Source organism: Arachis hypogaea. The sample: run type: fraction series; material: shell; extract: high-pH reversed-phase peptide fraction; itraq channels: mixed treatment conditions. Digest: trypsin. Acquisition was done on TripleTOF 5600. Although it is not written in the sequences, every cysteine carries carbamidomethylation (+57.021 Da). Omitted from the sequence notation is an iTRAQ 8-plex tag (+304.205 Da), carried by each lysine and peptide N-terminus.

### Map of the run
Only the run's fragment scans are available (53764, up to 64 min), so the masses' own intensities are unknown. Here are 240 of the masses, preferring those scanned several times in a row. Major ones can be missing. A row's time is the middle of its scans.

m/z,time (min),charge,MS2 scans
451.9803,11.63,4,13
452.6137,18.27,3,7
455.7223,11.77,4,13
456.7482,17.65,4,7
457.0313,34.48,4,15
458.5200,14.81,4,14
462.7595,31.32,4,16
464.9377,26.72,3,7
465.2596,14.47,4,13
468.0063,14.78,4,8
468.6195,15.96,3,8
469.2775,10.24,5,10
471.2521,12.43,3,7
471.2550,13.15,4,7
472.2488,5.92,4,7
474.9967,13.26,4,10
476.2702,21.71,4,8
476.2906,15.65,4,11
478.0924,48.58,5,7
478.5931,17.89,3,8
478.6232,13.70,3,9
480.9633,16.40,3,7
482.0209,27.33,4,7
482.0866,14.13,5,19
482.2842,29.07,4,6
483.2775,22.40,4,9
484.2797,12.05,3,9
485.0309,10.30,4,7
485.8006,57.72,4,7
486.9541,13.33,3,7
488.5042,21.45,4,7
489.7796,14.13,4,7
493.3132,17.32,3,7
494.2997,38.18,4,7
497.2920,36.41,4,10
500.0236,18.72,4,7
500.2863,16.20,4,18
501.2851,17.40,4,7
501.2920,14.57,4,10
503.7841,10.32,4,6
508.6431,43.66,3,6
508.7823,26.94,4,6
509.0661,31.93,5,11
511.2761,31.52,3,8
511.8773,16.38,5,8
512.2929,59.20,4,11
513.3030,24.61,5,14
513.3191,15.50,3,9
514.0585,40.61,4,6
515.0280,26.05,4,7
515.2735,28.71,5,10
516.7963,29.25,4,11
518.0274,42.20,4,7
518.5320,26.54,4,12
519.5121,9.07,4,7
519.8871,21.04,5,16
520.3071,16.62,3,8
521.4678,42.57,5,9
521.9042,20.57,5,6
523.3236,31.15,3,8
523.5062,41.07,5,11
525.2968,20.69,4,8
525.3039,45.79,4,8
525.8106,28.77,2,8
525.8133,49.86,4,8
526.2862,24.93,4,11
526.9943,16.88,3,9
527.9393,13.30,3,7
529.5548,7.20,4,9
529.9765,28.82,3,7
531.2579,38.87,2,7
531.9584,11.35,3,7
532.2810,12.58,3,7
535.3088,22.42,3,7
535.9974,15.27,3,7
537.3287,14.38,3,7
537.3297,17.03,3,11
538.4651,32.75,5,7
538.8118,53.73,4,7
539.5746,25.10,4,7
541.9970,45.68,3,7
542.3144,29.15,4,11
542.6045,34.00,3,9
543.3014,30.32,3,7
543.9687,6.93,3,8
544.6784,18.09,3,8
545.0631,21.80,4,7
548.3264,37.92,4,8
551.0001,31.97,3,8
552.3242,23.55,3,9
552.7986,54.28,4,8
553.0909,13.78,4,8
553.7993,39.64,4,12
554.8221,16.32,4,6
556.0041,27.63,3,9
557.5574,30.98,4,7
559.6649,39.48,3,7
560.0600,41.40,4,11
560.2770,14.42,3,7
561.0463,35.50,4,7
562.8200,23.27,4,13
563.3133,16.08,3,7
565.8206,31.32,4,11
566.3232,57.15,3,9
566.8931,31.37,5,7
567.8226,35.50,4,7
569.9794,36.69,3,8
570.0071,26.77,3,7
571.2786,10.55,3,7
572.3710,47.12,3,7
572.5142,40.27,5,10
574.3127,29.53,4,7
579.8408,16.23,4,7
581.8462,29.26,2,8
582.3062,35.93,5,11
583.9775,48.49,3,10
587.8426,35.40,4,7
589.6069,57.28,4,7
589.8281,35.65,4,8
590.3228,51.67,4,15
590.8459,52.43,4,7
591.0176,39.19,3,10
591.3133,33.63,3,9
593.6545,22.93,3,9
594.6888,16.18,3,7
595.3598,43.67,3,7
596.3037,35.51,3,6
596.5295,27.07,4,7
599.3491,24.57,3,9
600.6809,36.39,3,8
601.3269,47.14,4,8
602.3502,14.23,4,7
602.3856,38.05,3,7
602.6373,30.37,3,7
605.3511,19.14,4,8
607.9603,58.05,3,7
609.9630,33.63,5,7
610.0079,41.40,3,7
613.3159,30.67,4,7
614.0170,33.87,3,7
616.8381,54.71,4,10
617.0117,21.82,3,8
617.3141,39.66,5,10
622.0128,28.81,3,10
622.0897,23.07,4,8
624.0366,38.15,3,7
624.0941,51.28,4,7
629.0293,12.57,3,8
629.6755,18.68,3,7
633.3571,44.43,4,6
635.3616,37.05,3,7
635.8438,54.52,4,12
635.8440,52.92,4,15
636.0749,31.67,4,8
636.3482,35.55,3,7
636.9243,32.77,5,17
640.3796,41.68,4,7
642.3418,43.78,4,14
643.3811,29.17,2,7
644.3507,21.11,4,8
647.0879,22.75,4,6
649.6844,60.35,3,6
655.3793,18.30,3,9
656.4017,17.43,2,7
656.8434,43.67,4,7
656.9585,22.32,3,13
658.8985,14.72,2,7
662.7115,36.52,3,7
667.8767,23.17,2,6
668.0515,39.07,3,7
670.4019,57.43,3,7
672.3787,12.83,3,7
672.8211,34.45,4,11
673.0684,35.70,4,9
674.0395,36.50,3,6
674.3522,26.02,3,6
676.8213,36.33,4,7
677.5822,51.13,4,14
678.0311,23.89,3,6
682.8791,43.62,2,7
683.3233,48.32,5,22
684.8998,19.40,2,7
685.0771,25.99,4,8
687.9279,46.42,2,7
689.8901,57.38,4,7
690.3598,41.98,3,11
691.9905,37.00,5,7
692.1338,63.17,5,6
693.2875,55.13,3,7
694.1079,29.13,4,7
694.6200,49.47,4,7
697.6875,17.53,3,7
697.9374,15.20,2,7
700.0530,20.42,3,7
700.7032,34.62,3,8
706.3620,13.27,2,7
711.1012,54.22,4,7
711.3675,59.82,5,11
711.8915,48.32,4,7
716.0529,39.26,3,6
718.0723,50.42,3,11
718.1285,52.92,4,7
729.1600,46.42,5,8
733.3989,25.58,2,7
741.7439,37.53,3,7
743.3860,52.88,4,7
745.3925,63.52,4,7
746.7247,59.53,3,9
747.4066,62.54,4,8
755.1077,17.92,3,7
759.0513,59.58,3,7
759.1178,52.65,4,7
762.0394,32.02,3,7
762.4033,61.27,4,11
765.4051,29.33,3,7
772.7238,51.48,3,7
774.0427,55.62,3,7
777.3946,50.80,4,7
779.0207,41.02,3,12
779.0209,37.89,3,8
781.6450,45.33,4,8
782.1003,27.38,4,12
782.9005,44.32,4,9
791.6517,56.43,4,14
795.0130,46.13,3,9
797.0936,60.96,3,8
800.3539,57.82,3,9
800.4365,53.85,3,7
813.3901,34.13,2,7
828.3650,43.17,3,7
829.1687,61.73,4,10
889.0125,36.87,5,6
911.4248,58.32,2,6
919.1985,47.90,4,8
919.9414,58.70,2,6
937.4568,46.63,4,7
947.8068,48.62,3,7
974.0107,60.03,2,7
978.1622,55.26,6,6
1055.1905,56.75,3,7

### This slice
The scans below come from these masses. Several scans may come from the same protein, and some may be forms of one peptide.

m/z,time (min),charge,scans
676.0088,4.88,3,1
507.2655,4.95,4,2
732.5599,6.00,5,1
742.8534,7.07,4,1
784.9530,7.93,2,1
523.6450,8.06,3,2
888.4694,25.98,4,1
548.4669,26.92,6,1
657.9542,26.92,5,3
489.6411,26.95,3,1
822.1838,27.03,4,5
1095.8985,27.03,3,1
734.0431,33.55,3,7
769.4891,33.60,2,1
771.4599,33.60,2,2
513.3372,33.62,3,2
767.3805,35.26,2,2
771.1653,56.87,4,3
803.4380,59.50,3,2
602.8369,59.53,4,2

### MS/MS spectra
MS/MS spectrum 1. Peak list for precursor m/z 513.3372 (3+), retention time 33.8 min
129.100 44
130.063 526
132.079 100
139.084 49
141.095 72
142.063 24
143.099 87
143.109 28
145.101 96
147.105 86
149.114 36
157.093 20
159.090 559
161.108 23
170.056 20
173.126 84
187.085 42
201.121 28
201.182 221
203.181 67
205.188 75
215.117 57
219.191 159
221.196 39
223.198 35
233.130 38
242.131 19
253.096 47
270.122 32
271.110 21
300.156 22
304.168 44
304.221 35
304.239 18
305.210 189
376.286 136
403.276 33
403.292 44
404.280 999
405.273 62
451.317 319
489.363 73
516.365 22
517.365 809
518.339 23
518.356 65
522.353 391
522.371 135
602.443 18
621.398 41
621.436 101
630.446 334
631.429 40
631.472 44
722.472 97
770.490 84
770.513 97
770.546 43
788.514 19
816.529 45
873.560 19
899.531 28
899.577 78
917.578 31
Peak annotations:
159.090: imm(W)
201.121: int(TV)
305.210: cleaved tag
376.286: a(1)
404.280: b(1)
451.317: y(1)
489.363: a(2)
517.365: b(2)
522.353: y(2)
630.446: b(3)
722.472: y(4)
816.529: b(4)
899.577: b(5)-H2O
917.578: b(5)
Candidate peptides:
1. VIIWTVAK 99%
From: Phosphatidate cytidylyltransferase (Ahy_A07g031246, A0A445C3C3)

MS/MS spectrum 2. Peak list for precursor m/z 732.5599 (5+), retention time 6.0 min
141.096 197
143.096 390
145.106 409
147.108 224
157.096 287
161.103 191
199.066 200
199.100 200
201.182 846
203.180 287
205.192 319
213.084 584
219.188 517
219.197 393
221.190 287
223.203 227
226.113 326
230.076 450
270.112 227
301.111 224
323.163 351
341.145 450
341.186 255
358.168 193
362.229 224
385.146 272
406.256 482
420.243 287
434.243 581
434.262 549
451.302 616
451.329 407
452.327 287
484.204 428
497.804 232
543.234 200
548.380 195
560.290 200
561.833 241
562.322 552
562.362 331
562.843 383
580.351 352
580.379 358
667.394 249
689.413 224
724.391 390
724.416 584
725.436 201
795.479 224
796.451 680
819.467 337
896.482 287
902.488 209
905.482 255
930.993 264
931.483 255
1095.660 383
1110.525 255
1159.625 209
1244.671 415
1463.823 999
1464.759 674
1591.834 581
Peak annotations:
270.112: int(PDG)
341.145: int(PQD)
406.256: a(1)
434.262: b(1)
484.204: int(PDGVD)
497.804: b(3)(2+)
562.322: b(2)
580.351: y(2)
667.394: y(3)
724.416: y(4)
896.482: y(6)
902.488: b(10)(2+)
930.993: b(11)(2+)
1463.823: b(7)
1591.834: b(8)
Candidate peptides:
1. EQKEPQDQPDGVDANNATSETAGSEK with an M+1 precursor 35%
2. EQKEPQDQPDGVDAN[+0.9840]NATSETAGSEK 25%
3. EQKEPQDQPDGVDANN[+0.9840]ATSETAGSEK 25%
Either deamidation, or the instrument picked a heavier isotope.
From: Uncharacterized protein (Ahy_B03g065576, A0A445A1Z8), if the peptide is right

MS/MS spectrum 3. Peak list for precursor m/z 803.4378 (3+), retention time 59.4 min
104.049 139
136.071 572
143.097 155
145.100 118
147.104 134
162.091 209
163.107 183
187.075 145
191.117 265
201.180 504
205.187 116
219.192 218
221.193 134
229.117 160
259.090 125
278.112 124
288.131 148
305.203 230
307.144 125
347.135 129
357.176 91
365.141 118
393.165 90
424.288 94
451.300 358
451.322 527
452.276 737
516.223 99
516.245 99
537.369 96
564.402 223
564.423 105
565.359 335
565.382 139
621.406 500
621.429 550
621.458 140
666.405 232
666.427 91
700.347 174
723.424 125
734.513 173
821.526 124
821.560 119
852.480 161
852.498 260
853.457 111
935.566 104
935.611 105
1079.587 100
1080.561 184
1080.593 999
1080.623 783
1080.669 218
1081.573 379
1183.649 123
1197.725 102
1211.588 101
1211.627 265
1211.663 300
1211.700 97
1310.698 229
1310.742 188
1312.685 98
Peak annotations:
229.117: int(LD)
278.112: int(YN)
424.288: a(1)
451.322: y(1)
452.276: b(1)
537.369: a(2)
564.402: y(2)
565.359: b(2)
621.429: y(3)
666.405: b(3)
723.424: b(4)
734.513: y(4)
821.526: y(5)
852.480: b(5)
935.566: y(6)
1080.593: b(7)
1080.623: y(7)-H2O
1197.725: y(8)
1211.627: b(8)
1310.698: b(9)
1310.742: y(9)-H2O
Candidate peptides:
1. FITGELDMVYNSLGLK 99%
From: a variant or close relative of soluble epoxide hydrolase (Ahy_B06g080999, A0A444YJW9)

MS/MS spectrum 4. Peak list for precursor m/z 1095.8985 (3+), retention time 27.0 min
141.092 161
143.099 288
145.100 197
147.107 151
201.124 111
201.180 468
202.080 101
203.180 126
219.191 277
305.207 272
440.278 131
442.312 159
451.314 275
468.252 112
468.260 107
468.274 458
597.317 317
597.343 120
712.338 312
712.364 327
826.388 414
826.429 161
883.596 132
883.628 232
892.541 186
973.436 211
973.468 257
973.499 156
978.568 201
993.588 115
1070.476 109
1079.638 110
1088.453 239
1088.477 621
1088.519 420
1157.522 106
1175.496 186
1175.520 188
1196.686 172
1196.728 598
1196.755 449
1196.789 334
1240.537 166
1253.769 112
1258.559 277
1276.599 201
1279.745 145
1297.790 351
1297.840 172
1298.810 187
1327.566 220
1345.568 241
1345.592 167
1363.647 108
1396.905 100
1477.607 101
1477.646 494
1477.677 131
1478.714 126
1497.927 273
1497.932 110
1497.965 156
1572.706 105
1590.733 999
Peak annotations:
201.124: int(VT)
440.278: a(1)
442.312: y(2)(2+)
451.314: y(1)
468.274: b(1)
597.317: b(2)
712.338: b(3)
826.388: b(4)
883.628: y(2)
973.468: b(5)
1070.476: b(6)-H2O
1088.477: b(6)
1157.522: b(7)-H2O
1175.520: b(7)
1196.755: y(5)
1258.559: b(8)-H2O
1297.790: y(6)
1345.592: b(9)-H2O
1477.646: b(10)
1497.927: y(8)
1572.706: b(11)-H2O
1590.733: b(11)
Candidate peptides:
1. YEDNFDSTSNLVVTVTPTDKK 99%
From: 23 kDa subunit of oxygen evolving system of photosystem II (Ahy_A07g031437, A0A445C3W2)

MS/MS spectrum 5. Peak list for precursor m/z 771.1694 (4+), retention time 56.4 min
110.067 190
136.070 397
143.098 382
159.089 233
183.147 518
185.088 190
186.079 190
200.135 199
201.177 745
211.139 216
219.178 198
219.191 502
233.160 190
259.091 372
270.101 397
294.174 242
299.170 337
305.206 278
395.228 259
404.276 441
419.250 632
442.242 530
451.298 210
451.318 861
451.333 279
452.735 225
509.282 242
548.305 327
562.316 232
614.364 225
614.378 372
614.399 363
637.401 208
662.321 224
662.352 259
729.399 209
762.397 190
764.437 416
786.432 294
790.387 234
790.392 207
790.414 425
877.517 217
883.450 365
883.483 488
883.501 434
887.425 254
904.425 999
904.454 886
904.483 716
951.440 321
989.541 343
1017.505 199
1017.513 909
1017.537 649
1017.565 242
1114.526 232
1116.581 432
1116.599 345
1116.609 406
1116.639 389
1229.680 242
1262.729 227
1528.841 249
Peak annotations:
404.276: b(1)
451.318: y(1)
637.401: y(2)
764.437: b(4)
877.517: b(5)
1017.565: b(7)-H2O
1262.729: b(9)
1528.841: b(12)-NH3
Candidate peptides:
1. VSWSLTGNILAVADGNNNVTLWK with an M+1 precursor 30%
2. VSWSLTGNILAVADGN[+0.9840]NNVTLWK 15%
3. VSWSLTGNILAVADGNN[+0.9840]NVTLWK 15%
4. VSWSLTGNILAVADGNNN[+0.9840]VTLWK 15%
Either deamidation, or the instrument picked a heavier isotope.
From: Phosphatidate cytidylyltransferase (Ahy_A07g031246, A0A445C3C3), if the peptide is right

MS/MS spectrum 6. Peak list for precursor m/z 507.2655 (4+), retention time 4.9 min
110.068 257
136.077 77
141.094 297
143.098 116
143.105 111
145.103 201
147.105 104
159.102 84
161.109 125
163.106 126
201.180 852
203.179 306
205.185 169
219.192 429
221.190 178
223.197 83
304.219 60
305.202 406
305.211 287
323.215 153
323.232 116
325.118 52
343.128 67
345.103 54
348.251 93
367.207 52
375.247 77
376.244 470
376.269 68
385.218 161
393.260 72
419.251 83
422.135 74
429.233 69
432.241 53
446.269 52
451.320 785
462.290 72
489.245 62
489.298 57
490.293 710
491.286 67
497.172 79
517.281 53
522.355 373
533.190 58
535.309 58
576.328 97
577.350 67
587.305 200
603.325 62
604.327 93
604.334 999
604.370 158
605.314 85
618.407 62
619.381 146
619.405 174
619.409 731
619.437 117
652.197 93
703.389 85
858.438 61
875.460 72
Peak annotations:
305.211: cleaved tag
345.103: int(NDD)
348.251: a(1)
376.244: b(1)
451.320: y(1)
490.293: b(2)
522.355: y(2)
587.305: b(3)-NH3
604.334: b(3)
619.409: y(3)
875.460: b(6)
Candidate peptides:
1. ANNVGDSTNDDPAK 99%
From: GrpE protein homolog (Ahy_A07g031245, A0A445C3C5)

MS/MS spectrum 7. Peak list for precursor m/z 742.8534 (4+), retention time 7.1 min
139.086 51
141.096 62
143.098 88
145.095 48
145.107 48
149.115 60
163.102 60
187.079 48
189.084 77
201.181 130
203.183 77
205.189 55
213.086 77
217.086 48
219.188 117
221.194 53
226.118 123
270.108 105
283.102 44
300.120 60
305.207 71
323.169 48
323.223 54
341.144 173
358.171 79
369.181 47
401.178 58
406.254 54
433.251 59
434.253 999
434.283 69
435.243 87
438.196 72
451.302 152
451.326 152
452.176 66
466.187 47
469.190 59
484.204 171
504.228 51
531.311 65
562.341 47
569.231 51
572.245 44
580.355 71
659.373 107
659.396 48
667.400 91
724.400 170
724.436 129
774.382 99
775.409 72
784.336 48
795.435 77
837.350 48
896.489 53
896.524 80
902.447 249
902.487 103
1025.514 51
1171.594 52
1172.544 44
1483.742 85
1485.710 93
Peak annotations:
270.108: int(PDG)
341.144: int(PQD)
401.178: int(NNAT)
406.254: a(1)
434.253: b(1)
434.283: y(1)-NH3
451.326: y(1)
484.204: int(PDGVD)
531.311: b(2)
562.341: y(2)-H2O
580.355: y(2)
659.373: b(3)
667.400: y(3)
724.400: y(4)
774.382: b(4)
795.435: y(5)
896.489: y(6)
902.447: b(5)
Candidate peptides:
1. EPQDQPDGVDANNATSETAGSEK 90%
From: Uncharacterized protein (Ahy_B03g065576, A0A445A1Z8)

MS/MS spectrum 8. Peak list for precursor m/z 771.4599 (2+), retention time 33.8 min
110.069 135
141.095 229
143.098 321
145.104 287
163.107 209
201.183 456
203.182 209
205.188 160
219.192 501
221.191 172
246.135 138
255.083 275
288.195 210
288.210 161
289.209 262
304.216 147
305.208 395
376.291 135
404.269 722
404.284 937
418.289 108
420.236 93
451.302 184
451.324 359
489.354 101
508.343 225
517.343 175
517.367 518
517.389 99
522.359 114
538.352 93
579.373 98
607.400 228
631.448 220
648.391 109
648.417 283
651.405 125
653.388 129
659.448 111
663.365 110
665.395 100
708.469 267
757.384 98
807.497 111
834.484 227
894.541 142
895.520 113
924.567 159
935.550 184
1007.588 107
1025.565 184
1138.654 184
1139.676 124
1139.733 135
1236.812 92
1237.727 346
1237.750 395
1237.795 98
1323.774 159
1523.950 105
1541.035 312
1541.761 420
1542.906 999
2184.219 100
Peak annotations:
376.291: a(1)
404.284: b(1)
451.324: y(1)
508.343: y(2)
517.367: b(2)
607.400: y(3)
648.417: b(3)
708.469: y(4)
834.484: b(4)
894.541: y(5)
935.550: b(5)
1007.588: y(6)-H2O
1025.565: y(6)
1138.654: y(7)
Candidate peptides:
1. VIMWTVGK 99%
From: a variant or close relative of Phosphatidate cytidylyltransferase (Ahy_A07g031246, A0A445C3C3)

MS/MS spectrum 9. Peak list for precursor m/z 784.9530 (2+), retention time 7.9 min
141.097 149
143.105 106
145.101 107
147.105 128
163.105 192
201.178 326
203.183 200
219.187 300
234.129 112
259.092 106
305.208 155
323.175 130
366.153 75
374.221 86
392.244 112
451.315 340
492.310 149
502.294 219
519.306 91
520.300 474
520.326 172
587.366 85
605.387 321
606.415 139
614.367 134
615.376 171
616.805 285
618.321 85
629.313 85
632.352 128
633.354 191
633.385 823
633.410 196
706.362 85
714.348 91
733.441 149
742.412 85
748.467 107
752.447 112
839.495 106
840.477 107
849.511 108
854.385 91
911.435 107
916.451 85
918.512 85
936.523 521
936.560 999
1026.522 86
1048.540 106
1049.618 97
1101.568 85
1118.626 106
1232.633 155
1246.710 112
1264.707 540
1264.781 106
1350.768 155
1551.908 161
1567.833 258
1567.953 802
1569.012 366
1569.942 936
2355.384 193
Peak annotations:
392.244: b(1)
451.315: y(1)
492.310: a(2)
502.294: b(2)-H2O
520.300: b(2)
605.387: a(3)
615.376: b(3)-H2O
633.385: b(3)
839.495: y(4)
936.560: y(5)
1049.618: y(6)
1101.568: b(7)-NH3
1118.626: b(7)
Candidate peptides:
1. SQLPPQYK 95%
From: DUF985 domain-containing protein (Ahy_B04g068900, A0A444ZB05)

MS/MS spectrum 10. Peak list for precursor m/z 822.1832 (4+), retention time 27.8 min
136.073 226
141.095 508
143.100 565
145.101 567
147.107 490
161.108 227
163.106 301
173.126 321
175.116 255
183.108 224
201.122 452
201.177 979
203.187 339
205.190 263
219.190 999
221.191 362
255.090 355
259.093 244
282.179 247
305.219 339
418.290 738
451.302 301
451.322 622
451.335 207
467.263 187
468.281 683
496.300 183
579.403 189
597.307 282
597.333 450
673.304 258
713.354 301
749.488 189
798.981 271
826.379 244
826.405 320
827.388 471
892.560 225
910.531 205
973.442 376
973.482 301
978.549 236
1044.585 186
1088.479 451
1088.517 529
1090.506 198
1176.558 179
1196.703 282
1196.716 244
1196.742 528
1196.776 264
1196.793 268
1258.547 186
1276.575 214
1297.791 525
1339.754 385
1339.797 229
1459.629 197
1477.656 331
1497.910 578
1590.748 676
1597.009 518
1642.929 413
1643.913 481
The same neutral mass as scan 4, in a different charge state. Shared peaks include that scan's b(4), b(6), b(10), b(11), y(1), y(5), y(6) and y(8).
Peak annotations:
136.073: imm(Y)
451.322: y(1)
468.281: b(1)
597.307: b(2)
798.981: y(9)(2+)
826.379: b(4)
973.442: b(5)
1088.479: b(6)
1196.742: y(5)
1258.547: b(8)-H2O
1276.575: b(8)
1297.791: y(6)
1459.629: b(10)-H2O
1477.656: b(10)
1497.910: y(8)
1590.748: b(11)
1597.009: y(9)
Candidate peptides:
1. YEDNFDSTSNLVVTVTPTDKK 99%
From: 23 kDa subunit of oxygen evolving system of photosystem II (Ahy_A07g031437, A0A445C3W2)

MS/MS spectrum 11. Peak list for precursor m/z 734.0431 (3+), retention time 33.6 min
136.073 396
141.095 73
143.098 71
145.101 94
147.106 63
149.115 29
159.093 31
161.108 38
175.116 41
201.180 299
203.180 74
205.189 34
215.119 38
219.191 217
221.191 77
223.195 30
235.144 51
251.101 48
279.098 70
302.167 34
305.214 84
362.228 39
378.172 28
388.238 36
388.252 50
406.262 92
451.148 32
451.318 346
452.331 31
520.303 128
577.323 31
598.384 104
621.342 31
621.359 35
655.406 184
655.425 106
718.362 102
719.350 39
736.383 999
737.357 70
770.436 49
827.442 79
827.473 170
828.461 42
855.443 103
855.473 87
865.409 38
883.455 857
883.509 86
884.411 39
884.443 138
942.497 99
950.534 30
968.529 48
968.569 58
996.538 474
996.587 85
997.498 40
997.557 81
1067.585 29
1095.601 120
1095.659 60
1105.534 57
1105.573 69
Peak annotations:
136.073: imm(Y)
251.101: int(YN[+0.9840]-CO)
279.098: int(YN[+0.9840])
305.214: cleaved tag
406.262: b(1)
451.148: int(YN[+0.9840]GD)
451.318: y(1)
520.303: b(2)
598.384: y(2)
621.359: b(3)
655.406: y(3)
718.362: b(4)-H2O
719.350: b(4)-NH3
736.383: b(4)
770.436: y(4)
827.442: y(5)
883.455: b(5)
942.497: y(6)
996.538: b(6)
1095.601: b(7)
1105.534: y(7)
Candidate peptides:
1. TNTDFLVYN[+0.9840]GDGFK 98%
From: 23 kDa subunit of oxygen evolving system of photosystem II (Ahy_A07g031437, A0A445C3W2)

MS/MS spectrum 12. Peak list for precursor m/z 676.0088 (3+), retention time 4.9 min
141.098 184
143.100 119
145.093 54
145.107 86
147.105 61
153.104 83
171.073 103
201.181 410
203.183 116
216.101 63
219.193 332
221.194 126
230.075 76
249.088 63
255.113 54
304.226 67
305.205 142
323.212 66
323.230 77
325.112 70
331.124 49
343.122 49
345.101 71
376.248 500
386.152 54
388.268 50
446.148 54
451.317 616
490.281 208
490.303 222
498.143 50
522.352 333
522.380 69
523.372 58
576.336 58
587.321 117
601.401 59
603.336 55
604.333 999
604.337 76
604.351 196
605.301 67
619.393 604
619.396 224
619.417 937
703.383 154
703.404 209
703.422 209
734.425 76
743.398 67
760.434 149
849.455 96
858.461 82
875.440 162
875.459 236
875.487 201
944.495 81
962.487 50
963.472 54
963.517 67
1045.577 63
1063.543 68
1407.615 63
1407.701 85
The same neutral mass as scan 6, at another charge and at about the same time. The peaks in common include scan 6's b(1), b(3), b(6), y(1), y(2) and y(3).
Peak annotations:
331.124: int(TND)
376.248: b(1)
451.317: y(1)
522.352: y(2)
576.336: a(3)
601.401: y(3)-H2O
604.337: b(3)
619.417: y(3)
703.404: b(4)
734.425: y(4)
743.398: b(5)-NH3
760.434: b(5)
849.455: y(5)
875.459: b(6)
962.487: b(7)
963.517: y(6)
1063.543: b(8)
1407.615: b(11)
Candidate peptides:
1. ANNVGDSTNDDPAK 99%
From: GrpE protein homolog (Ahy_A07g031245, A0A445C3C5)

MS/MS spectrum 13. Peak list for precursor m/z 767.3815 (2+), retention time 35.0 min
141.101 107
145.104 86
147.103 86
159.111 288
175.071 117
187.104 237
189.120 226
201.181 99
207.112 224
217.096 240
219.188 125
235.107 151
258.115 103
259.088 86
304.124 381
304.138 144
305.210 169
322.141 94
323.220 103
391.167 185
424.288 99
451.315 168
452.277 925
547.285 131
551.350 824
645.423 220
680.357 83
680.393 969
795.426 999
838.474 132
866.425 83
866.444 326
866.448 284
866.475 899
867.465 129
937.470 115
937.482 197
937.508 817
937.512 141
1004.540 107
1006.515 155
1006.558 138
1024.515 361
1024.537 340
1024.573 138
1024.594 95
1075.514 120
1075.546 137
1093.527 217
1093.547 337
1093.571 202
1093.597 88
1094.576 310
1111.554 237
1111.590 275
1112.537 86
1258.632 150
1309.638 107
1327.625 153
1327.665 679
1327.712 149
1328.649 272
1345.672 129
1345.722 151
Peak annotations:
175.071: int(SS)
189.120: y(2)
207.112: int(SF-CO)
217.096: int(SF-H2O)
235.107: int(SF)
305.210: cleaved tag
322.141: int(SSF)
424.288: a(1)
452.277: b(1)
551.350: b(2)
680.393: b(3)
795.426: b(4)
866.448: b(5)
937.482: b(6)
1006.515: b(7)-H2O
1024.515: b(7)
1093.547: b(8)-H2O
1111.554: b(8)
1258.632: b(9)
1327.665: b(10)-H2O
1328.649: b(10)-NH3
1345.672: b(10)
Candidate peptides:
1. FVEN[+0.9840]AASSFSVA 99%
From: 23 kDa subunit of oxygen evolving system of photosystem II (Ahy_A07g031437, A0A445C3W2)

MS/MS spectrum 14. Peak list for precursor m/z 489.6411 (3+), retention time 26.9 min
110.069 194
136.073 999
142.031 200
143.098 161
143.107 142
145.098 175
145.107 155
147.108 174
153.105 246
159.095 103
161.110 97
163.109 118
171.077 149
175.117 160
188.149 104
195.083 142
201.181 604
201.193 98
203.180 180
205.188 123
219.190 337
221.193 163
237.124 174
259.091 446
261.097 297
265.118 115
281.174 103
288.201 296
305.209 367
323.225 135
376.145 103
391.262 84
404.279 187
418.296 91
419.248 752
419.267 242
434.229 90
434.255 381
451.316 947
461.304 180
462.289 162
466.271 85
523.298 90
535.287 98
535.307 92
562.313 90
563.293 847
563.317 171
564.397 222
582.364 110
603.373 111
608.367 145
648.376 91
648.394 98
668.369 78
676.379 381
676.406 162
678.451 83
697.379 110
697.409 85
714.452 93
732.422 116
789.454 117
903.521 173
Peak annotations:
305.209: cleaved tag
434.255: b(1)
451.316: y(1)
535.307: a(2)
563.293: b(2)
564.397: y(2)
648.394: a(3)
676.379: b(3)
678.451: y(3)
789.454: b(4)
903.521: b(5)
Candidate peptides:
1. EELLNLK 85%
From: GrpE protein homolog (Ahy_A07g031245, A0A445C3C5)

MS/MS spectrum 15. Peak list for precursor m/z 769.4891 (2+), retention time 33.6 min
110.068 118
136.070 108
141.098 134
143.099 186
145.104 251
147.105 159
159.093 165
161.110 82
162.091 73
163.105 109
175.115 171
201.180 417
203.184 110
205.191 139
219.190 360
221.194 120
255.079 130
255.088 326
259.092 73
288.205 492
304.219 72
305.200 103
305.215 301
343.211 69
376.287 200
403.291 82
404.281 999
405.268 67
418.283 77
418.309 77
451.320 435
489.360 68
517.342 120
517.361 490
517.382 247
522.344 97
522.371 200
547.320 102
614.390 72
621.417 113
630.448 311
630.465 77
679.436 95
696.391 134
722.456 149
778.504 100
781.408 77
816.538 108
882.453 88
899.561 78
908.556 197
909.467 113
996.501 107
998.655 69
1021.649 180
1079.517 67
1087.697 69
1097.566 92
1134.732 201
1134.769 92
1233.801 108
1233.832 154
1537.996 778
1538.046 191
Same neutral mass as scan 1, in a different charge state and at about the same time. The peaks in common include that scan's b(1), b(2), b(3), b(4) and y(1).
Peak annotations:
159.093: imm(W)
305.215: cleaved tag
376.287: a(1)
404.281: b(1)
451.320: y(1)
517.361: b(2)
621.417: y(3)
630.448: b(3)
816.538: b(4)
899.561: b(5)-H2O
908.556: y(5)
998.655: b(6)-H2O
1021.649: y(6)
1087.697: b(7)
1134.732: y(7)
1537.996: precursor
Candidate peptides:
1. VIIWTVAK 99%
From: Phosphatidate cytidylyltransferase (Ahy_A07g031246, A0A445C3C3)

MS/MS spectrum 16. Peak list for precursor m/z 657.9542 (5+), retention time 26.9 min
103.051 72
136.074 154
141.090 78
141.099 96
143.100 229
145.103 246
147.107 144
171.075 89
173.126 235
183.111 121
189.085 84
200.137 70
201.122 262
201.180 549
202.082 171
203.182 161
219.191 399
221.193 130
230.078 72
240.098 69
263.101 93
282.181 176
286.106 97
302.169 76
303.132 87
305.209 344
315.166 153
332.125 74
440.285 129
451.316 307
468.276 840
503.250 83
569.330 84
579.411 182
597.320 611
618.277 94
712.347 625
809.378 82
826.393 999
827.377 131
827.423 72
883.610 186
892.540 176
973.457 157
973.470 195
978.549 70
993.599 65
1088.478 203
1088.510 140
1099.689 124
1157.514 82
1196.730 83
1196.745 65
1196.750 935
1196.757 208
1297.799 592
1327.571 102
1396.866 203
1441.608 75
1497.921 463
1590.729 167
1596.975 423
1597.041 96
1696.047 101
Same neutral mass as scan 10, at another charge. Shared peaks include that scan's b(5), b(6), b(11), y(1), y(5), y(6), y(8) and y(9).
Peak annotations:
136.074: imm(Y)
171.075: int(ST-H2O)
183.111: int(VT-H2O)
189.085: int(ST)
201.122: int(VT)
202.082: int(SN)
230.078: int(DN)
263.101: int(FD)
302.169: int(TVT)
303.132: int(TSN)
315.166: int(SNL)
440.285: a(1)
451.316: y(1)
468.276: b(1)
569.330: a(2)
597.320: b(2)
712.347: b(3)
809.378: b(4)-NH3
826.393: b(4)
883.610: y(2)
973.457: b(5)
1088.478: b(6)
1099.689: y(4)
1157.514: b(7)-H2O
1196.745: y(5)
1297.799: y(6)
1396.866: y(7)
1497.921: y(8)
1590.729: b(11)
1596.975: y(9)
1696.047: y(10)
Candidate peptides:
1. YEDNFDSTSNLVVTVTPTDKK 99%
From: 23 kDa subunit of oxygen evolving system of photosystem II (Ahy_A07g031437, A0A445C3W2)

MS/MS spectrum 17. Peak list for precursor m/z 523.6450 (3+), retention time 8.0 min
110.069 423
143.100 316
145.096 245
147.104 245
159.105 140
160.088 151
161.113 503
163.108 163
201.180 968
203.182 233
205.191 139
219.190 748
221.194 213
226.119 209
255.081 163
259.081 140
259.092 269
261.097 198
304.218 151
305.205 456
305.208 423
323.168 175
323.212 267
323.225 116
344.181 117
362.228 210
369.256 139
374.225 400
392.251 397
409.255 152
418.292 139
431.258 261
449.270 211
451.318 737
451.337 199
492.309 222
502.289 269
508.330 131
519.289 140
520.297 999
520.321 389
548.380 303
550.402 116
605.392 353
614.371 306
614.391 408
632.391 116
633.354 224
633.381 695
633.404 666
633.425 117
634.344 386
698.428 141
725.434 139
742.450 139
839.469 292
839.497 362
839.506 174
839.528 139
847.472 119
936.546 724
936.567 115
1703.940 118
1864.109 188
The same neutral mass as scan 9, in a different charge state and at about the same time. Recurring here: scan 9's b(1), b(2), b(3), y(1), y(4) and y(5).
Peak annotations:
392.251: b(1)
451.318: y(1)
492.309: a(2)
502.289: b(2)-H2O
520.297: b(2)
605.392: a(3)
614.391: y(2)
633.381: b(3)
742.450: y(3)
839.497: y(4)
936.546: y(5)
Candidate peptides:
1. SQLPPQYK 99%
From: DUF985 domain-containing protein (Ahy_B04g068900, A0A444ZB05)

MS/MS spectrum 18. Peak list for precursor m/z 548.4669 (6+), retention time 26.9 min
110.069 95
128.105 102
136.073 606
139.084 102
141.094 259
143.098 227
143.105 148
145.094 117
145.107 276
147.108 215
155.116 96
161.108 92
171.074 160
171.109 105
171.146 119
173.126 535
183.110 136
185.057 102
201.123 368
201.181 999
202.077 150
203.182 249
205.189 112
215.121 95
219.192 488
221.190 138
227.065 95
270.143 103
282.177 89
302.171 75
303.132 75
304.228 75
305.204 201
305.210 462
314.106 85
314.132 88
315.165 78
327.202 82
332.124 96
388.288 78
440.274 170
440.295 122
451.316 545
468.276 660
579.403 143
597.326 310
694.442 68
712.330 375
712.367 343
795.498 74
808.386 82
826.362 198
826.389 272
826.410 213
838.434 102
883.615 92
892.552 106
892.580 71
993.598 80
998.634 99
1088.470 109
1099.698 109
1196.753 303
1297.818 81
The same neutral mass as scan 16, in a different charge state and at about the same time. Recurring here: scan 16's b(2), b(4), b(6), y(1), y(2), y(4), y(5) and y(6).
Peak annotations:
136.073: imm(Y)
302.171: int(TVT)
303.132: int(TSN)
314.132: int(PTD)
315.165: int(SNL)
327.202: int(NLV)
440.274: a(1)
451.316: y(1)
468.276: b(1)
597.326: b(2)
808.386: b(4)-H2O
826.389: b(4)
883.615: y(2)
998.634: y(3)
1088.470: b(6)
1099.698: y(4)
1196.753: y(5)
1297.818: y(6)
Candidate peptides:
1. YEDNFDSTSNLVVTVTPTDKK 99%
From: 23 kDa subunit of oxygen evolving system of photosystem II (Ahy_A07g031437, A0A445C3W2)

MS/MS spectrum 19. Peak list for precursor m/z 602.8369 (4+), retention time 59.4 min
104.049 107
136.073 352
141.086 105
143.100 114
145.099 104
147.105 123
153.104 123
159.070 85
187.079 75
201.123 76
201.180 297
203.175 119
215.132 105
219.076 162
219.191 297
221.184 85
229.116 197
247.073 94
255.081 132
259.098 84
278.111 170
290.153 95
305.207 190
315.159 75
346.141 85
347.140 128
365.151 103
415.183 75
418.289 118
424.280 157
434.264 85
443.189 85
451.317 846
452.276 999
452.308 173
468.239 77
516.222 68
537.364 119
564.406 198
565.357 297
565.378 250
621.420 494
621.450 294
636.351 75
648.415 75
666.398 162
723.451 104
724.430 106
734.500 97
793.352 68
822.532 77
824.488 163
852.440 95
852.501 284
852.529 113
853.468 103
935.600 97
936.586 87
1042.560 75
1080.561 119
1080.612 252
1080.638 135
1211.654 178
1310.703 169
The same neutral mass as scan 3, at another charge and at about the same time. The peaks in common include scan 3's b(1), b(2), b(9), y(1), y(2), y(3) and y(4).
Peak annotations:
136.073: imm(Y)
346.141: int(DMV)
415.183: int(GELD)
424.280: a(1)
451.317: y(1)
452.276: b(1)
537.364: a(2)
564.406: y(2)
565.357: b(2)
621.420: y(3)
648.415: b(3)-H2O
734.500: y(4)
935.600: y(6)
1080.638: y(7)-H2O
1310.703: b(9)
Candidate peptides:
1. FITGELDMVYNSLGLK 99%
From: a variant or close relative of soluble epoxide hydrolase (Ahy_B06g080999, A0A444YJW9)

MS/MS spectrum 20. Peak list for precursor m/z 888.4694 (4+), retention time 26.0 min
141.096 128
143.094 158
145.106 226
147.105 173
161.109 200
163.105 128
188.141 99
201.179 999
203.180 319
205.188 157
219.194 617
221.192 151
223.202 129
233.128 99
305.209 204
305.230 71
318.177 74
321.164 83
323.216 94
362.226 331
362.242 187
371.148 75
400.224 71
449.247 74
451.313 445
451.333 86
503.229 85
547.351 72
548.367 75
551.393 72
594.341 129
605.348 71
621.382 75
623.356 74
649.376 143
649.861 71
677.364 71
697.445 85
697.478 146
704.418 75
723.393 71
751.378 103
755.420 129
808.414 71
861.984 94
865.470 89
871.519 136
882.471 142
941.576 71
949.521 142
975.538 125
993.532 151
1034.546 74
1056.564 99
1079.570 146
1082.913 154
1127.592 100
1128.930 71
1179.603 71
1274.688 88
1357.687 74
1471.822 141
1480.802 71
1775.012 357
Peak annotations:
451.313: y(1)
649.376: b(7)(2+)
697.445: y(3)
755.420: b(9)(2+)
808.414: b(5)
861.984: y(9)(2+)
1056.564: y(6)
1127.592: y(14)(2+)
1471.822: y(7)-NH3
Candidate peptides:
1. GPYEGGKPDATFSFKDEDFVK 90%
From: SCP2 domain-containing protein (Ahy_B06g086022, A0A444YWH7)

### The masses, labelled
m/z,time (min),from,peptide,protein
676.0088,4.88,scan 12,ANNVGDSTNDDPAK,GrpE protein homolog (A0A445C3C5)
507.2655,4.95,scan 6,ANNVGDSTNDDPAK,GrpE protein homolog (A0A445C3C5)
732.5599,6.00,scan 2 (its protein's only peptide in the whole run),EQKEPQDQPDGVDANNATSETAGSEK with an M+1 precursor (only a guess),"Uncharacterized protein (A0A445A1Z8), if the peptide is right (rests on one peptide)"
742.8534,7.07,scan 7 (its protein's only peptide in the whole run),EPQDQPDGVDANNATSETAGSEK,Uncharacterized protein (A0A445A1Z8) (rests on one peptide)
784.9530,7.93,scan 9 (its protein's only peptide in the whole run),SQLPPQYK,DUF985 domain-containing protein (A0A444ZB05) (rests on one peptide)
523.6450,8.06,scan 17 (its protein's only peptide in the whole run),SQLPPQYK,DUF985 domain-containing protein (A0A444ZB05) (rests on one peptide)
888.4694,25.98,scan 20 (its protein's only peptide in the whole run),GPYEGGKPDATFSFKDEDFVK,SCP2 domain-containing protein (A0A444YWH7) (rests on one peptide)
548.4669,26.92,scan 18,YEDNFDSTSNLVVTVTPTDKK,23 kDa subunit of oxygen evolving system of photosystem II (A0A445C3W2)
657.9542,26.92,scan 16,YEDNFDSTSNLVVTVTPTDKK,23 kDa subunit of oxygen evolving system of photosystem II (A0A445C3W2)
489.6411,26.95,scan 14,EELLNLK,GrpE protein homolog (A0A445C3C5)
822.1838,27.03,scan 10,YEDNFDSTSNLVVTVTPTDKK,23 kDa subunit of oxygen evolving system of photosystem II (A0A445C3W2)
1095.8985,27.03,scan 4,YEDNFDSTSNLVVTVTPTDKK,23 kDa subunit of oxygen evolving system of photosystem II (A0A445C3W2)
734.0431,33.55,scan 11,TNTDFLVYN[+0.9840]GDGFK,23 kDa subunit of oxygen evolving system of photosystem II (A0A445C3W2)
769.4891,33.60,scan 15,VIIWTVAK,Phosphatidate cytidylyltransferase (A0A445C3C3)
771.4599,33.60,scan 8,VIMWTVGK,a variant or close relative of Phosphatidate cytidylyltransferase (A0A445C3C3)
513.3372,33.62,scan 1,VIIWTVAK,Phosphatidate cytidylyltransferase (A0A445C3C3)
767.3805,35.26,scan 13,FVEN[+0.9840]AASSFSVA,23 kDa subunit of oxygen evolving system of photosystem II (A0A445C3W2)
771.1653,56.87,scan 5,VSWSLTGNILAVADGNNNVTLWK with an M+1 precursor (only a guess),"Phosphatidate cytidylyltransferase (A0A445C3C3), if the peptide is right"
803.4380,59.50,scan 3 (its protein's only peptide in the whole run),FITGELDMVYNSLGLK,a variant or close relative of soluble epoxide hydrolase (A0A444YJW9) (rests on one peptide)
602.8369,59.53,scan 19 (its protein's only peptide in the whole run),FITGELDMVYNSLGLK,a variant or close relative of soluble epoxide hydrolase (A0A444YJW9) (rests on one peptide)

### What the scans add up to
- Scans 1, 8 and 15: 2 peptides of Phosphatidate cytidylyltransferase (Ahy_A07g031246, A0A445C3C3) or of its close relatives. Scan 5 may belong here too.
- Scans 4, 10, 11, 13, 16 and 18: 3 peptides of 23 kDa subunit of oxygen evolving system of photosystem II (Ahy_A07g031437, A0A445C3W2). These scans cover residues 87-100, 122-142 and 248-259 of its 259 residues.
- Scans 6, 12 and 14: 2 peptides of GrpE protein homolog (Ahy_A07g031245, A0A445C3C5). These scans cover residues 788-801 and 872-878 of its 1044 residues.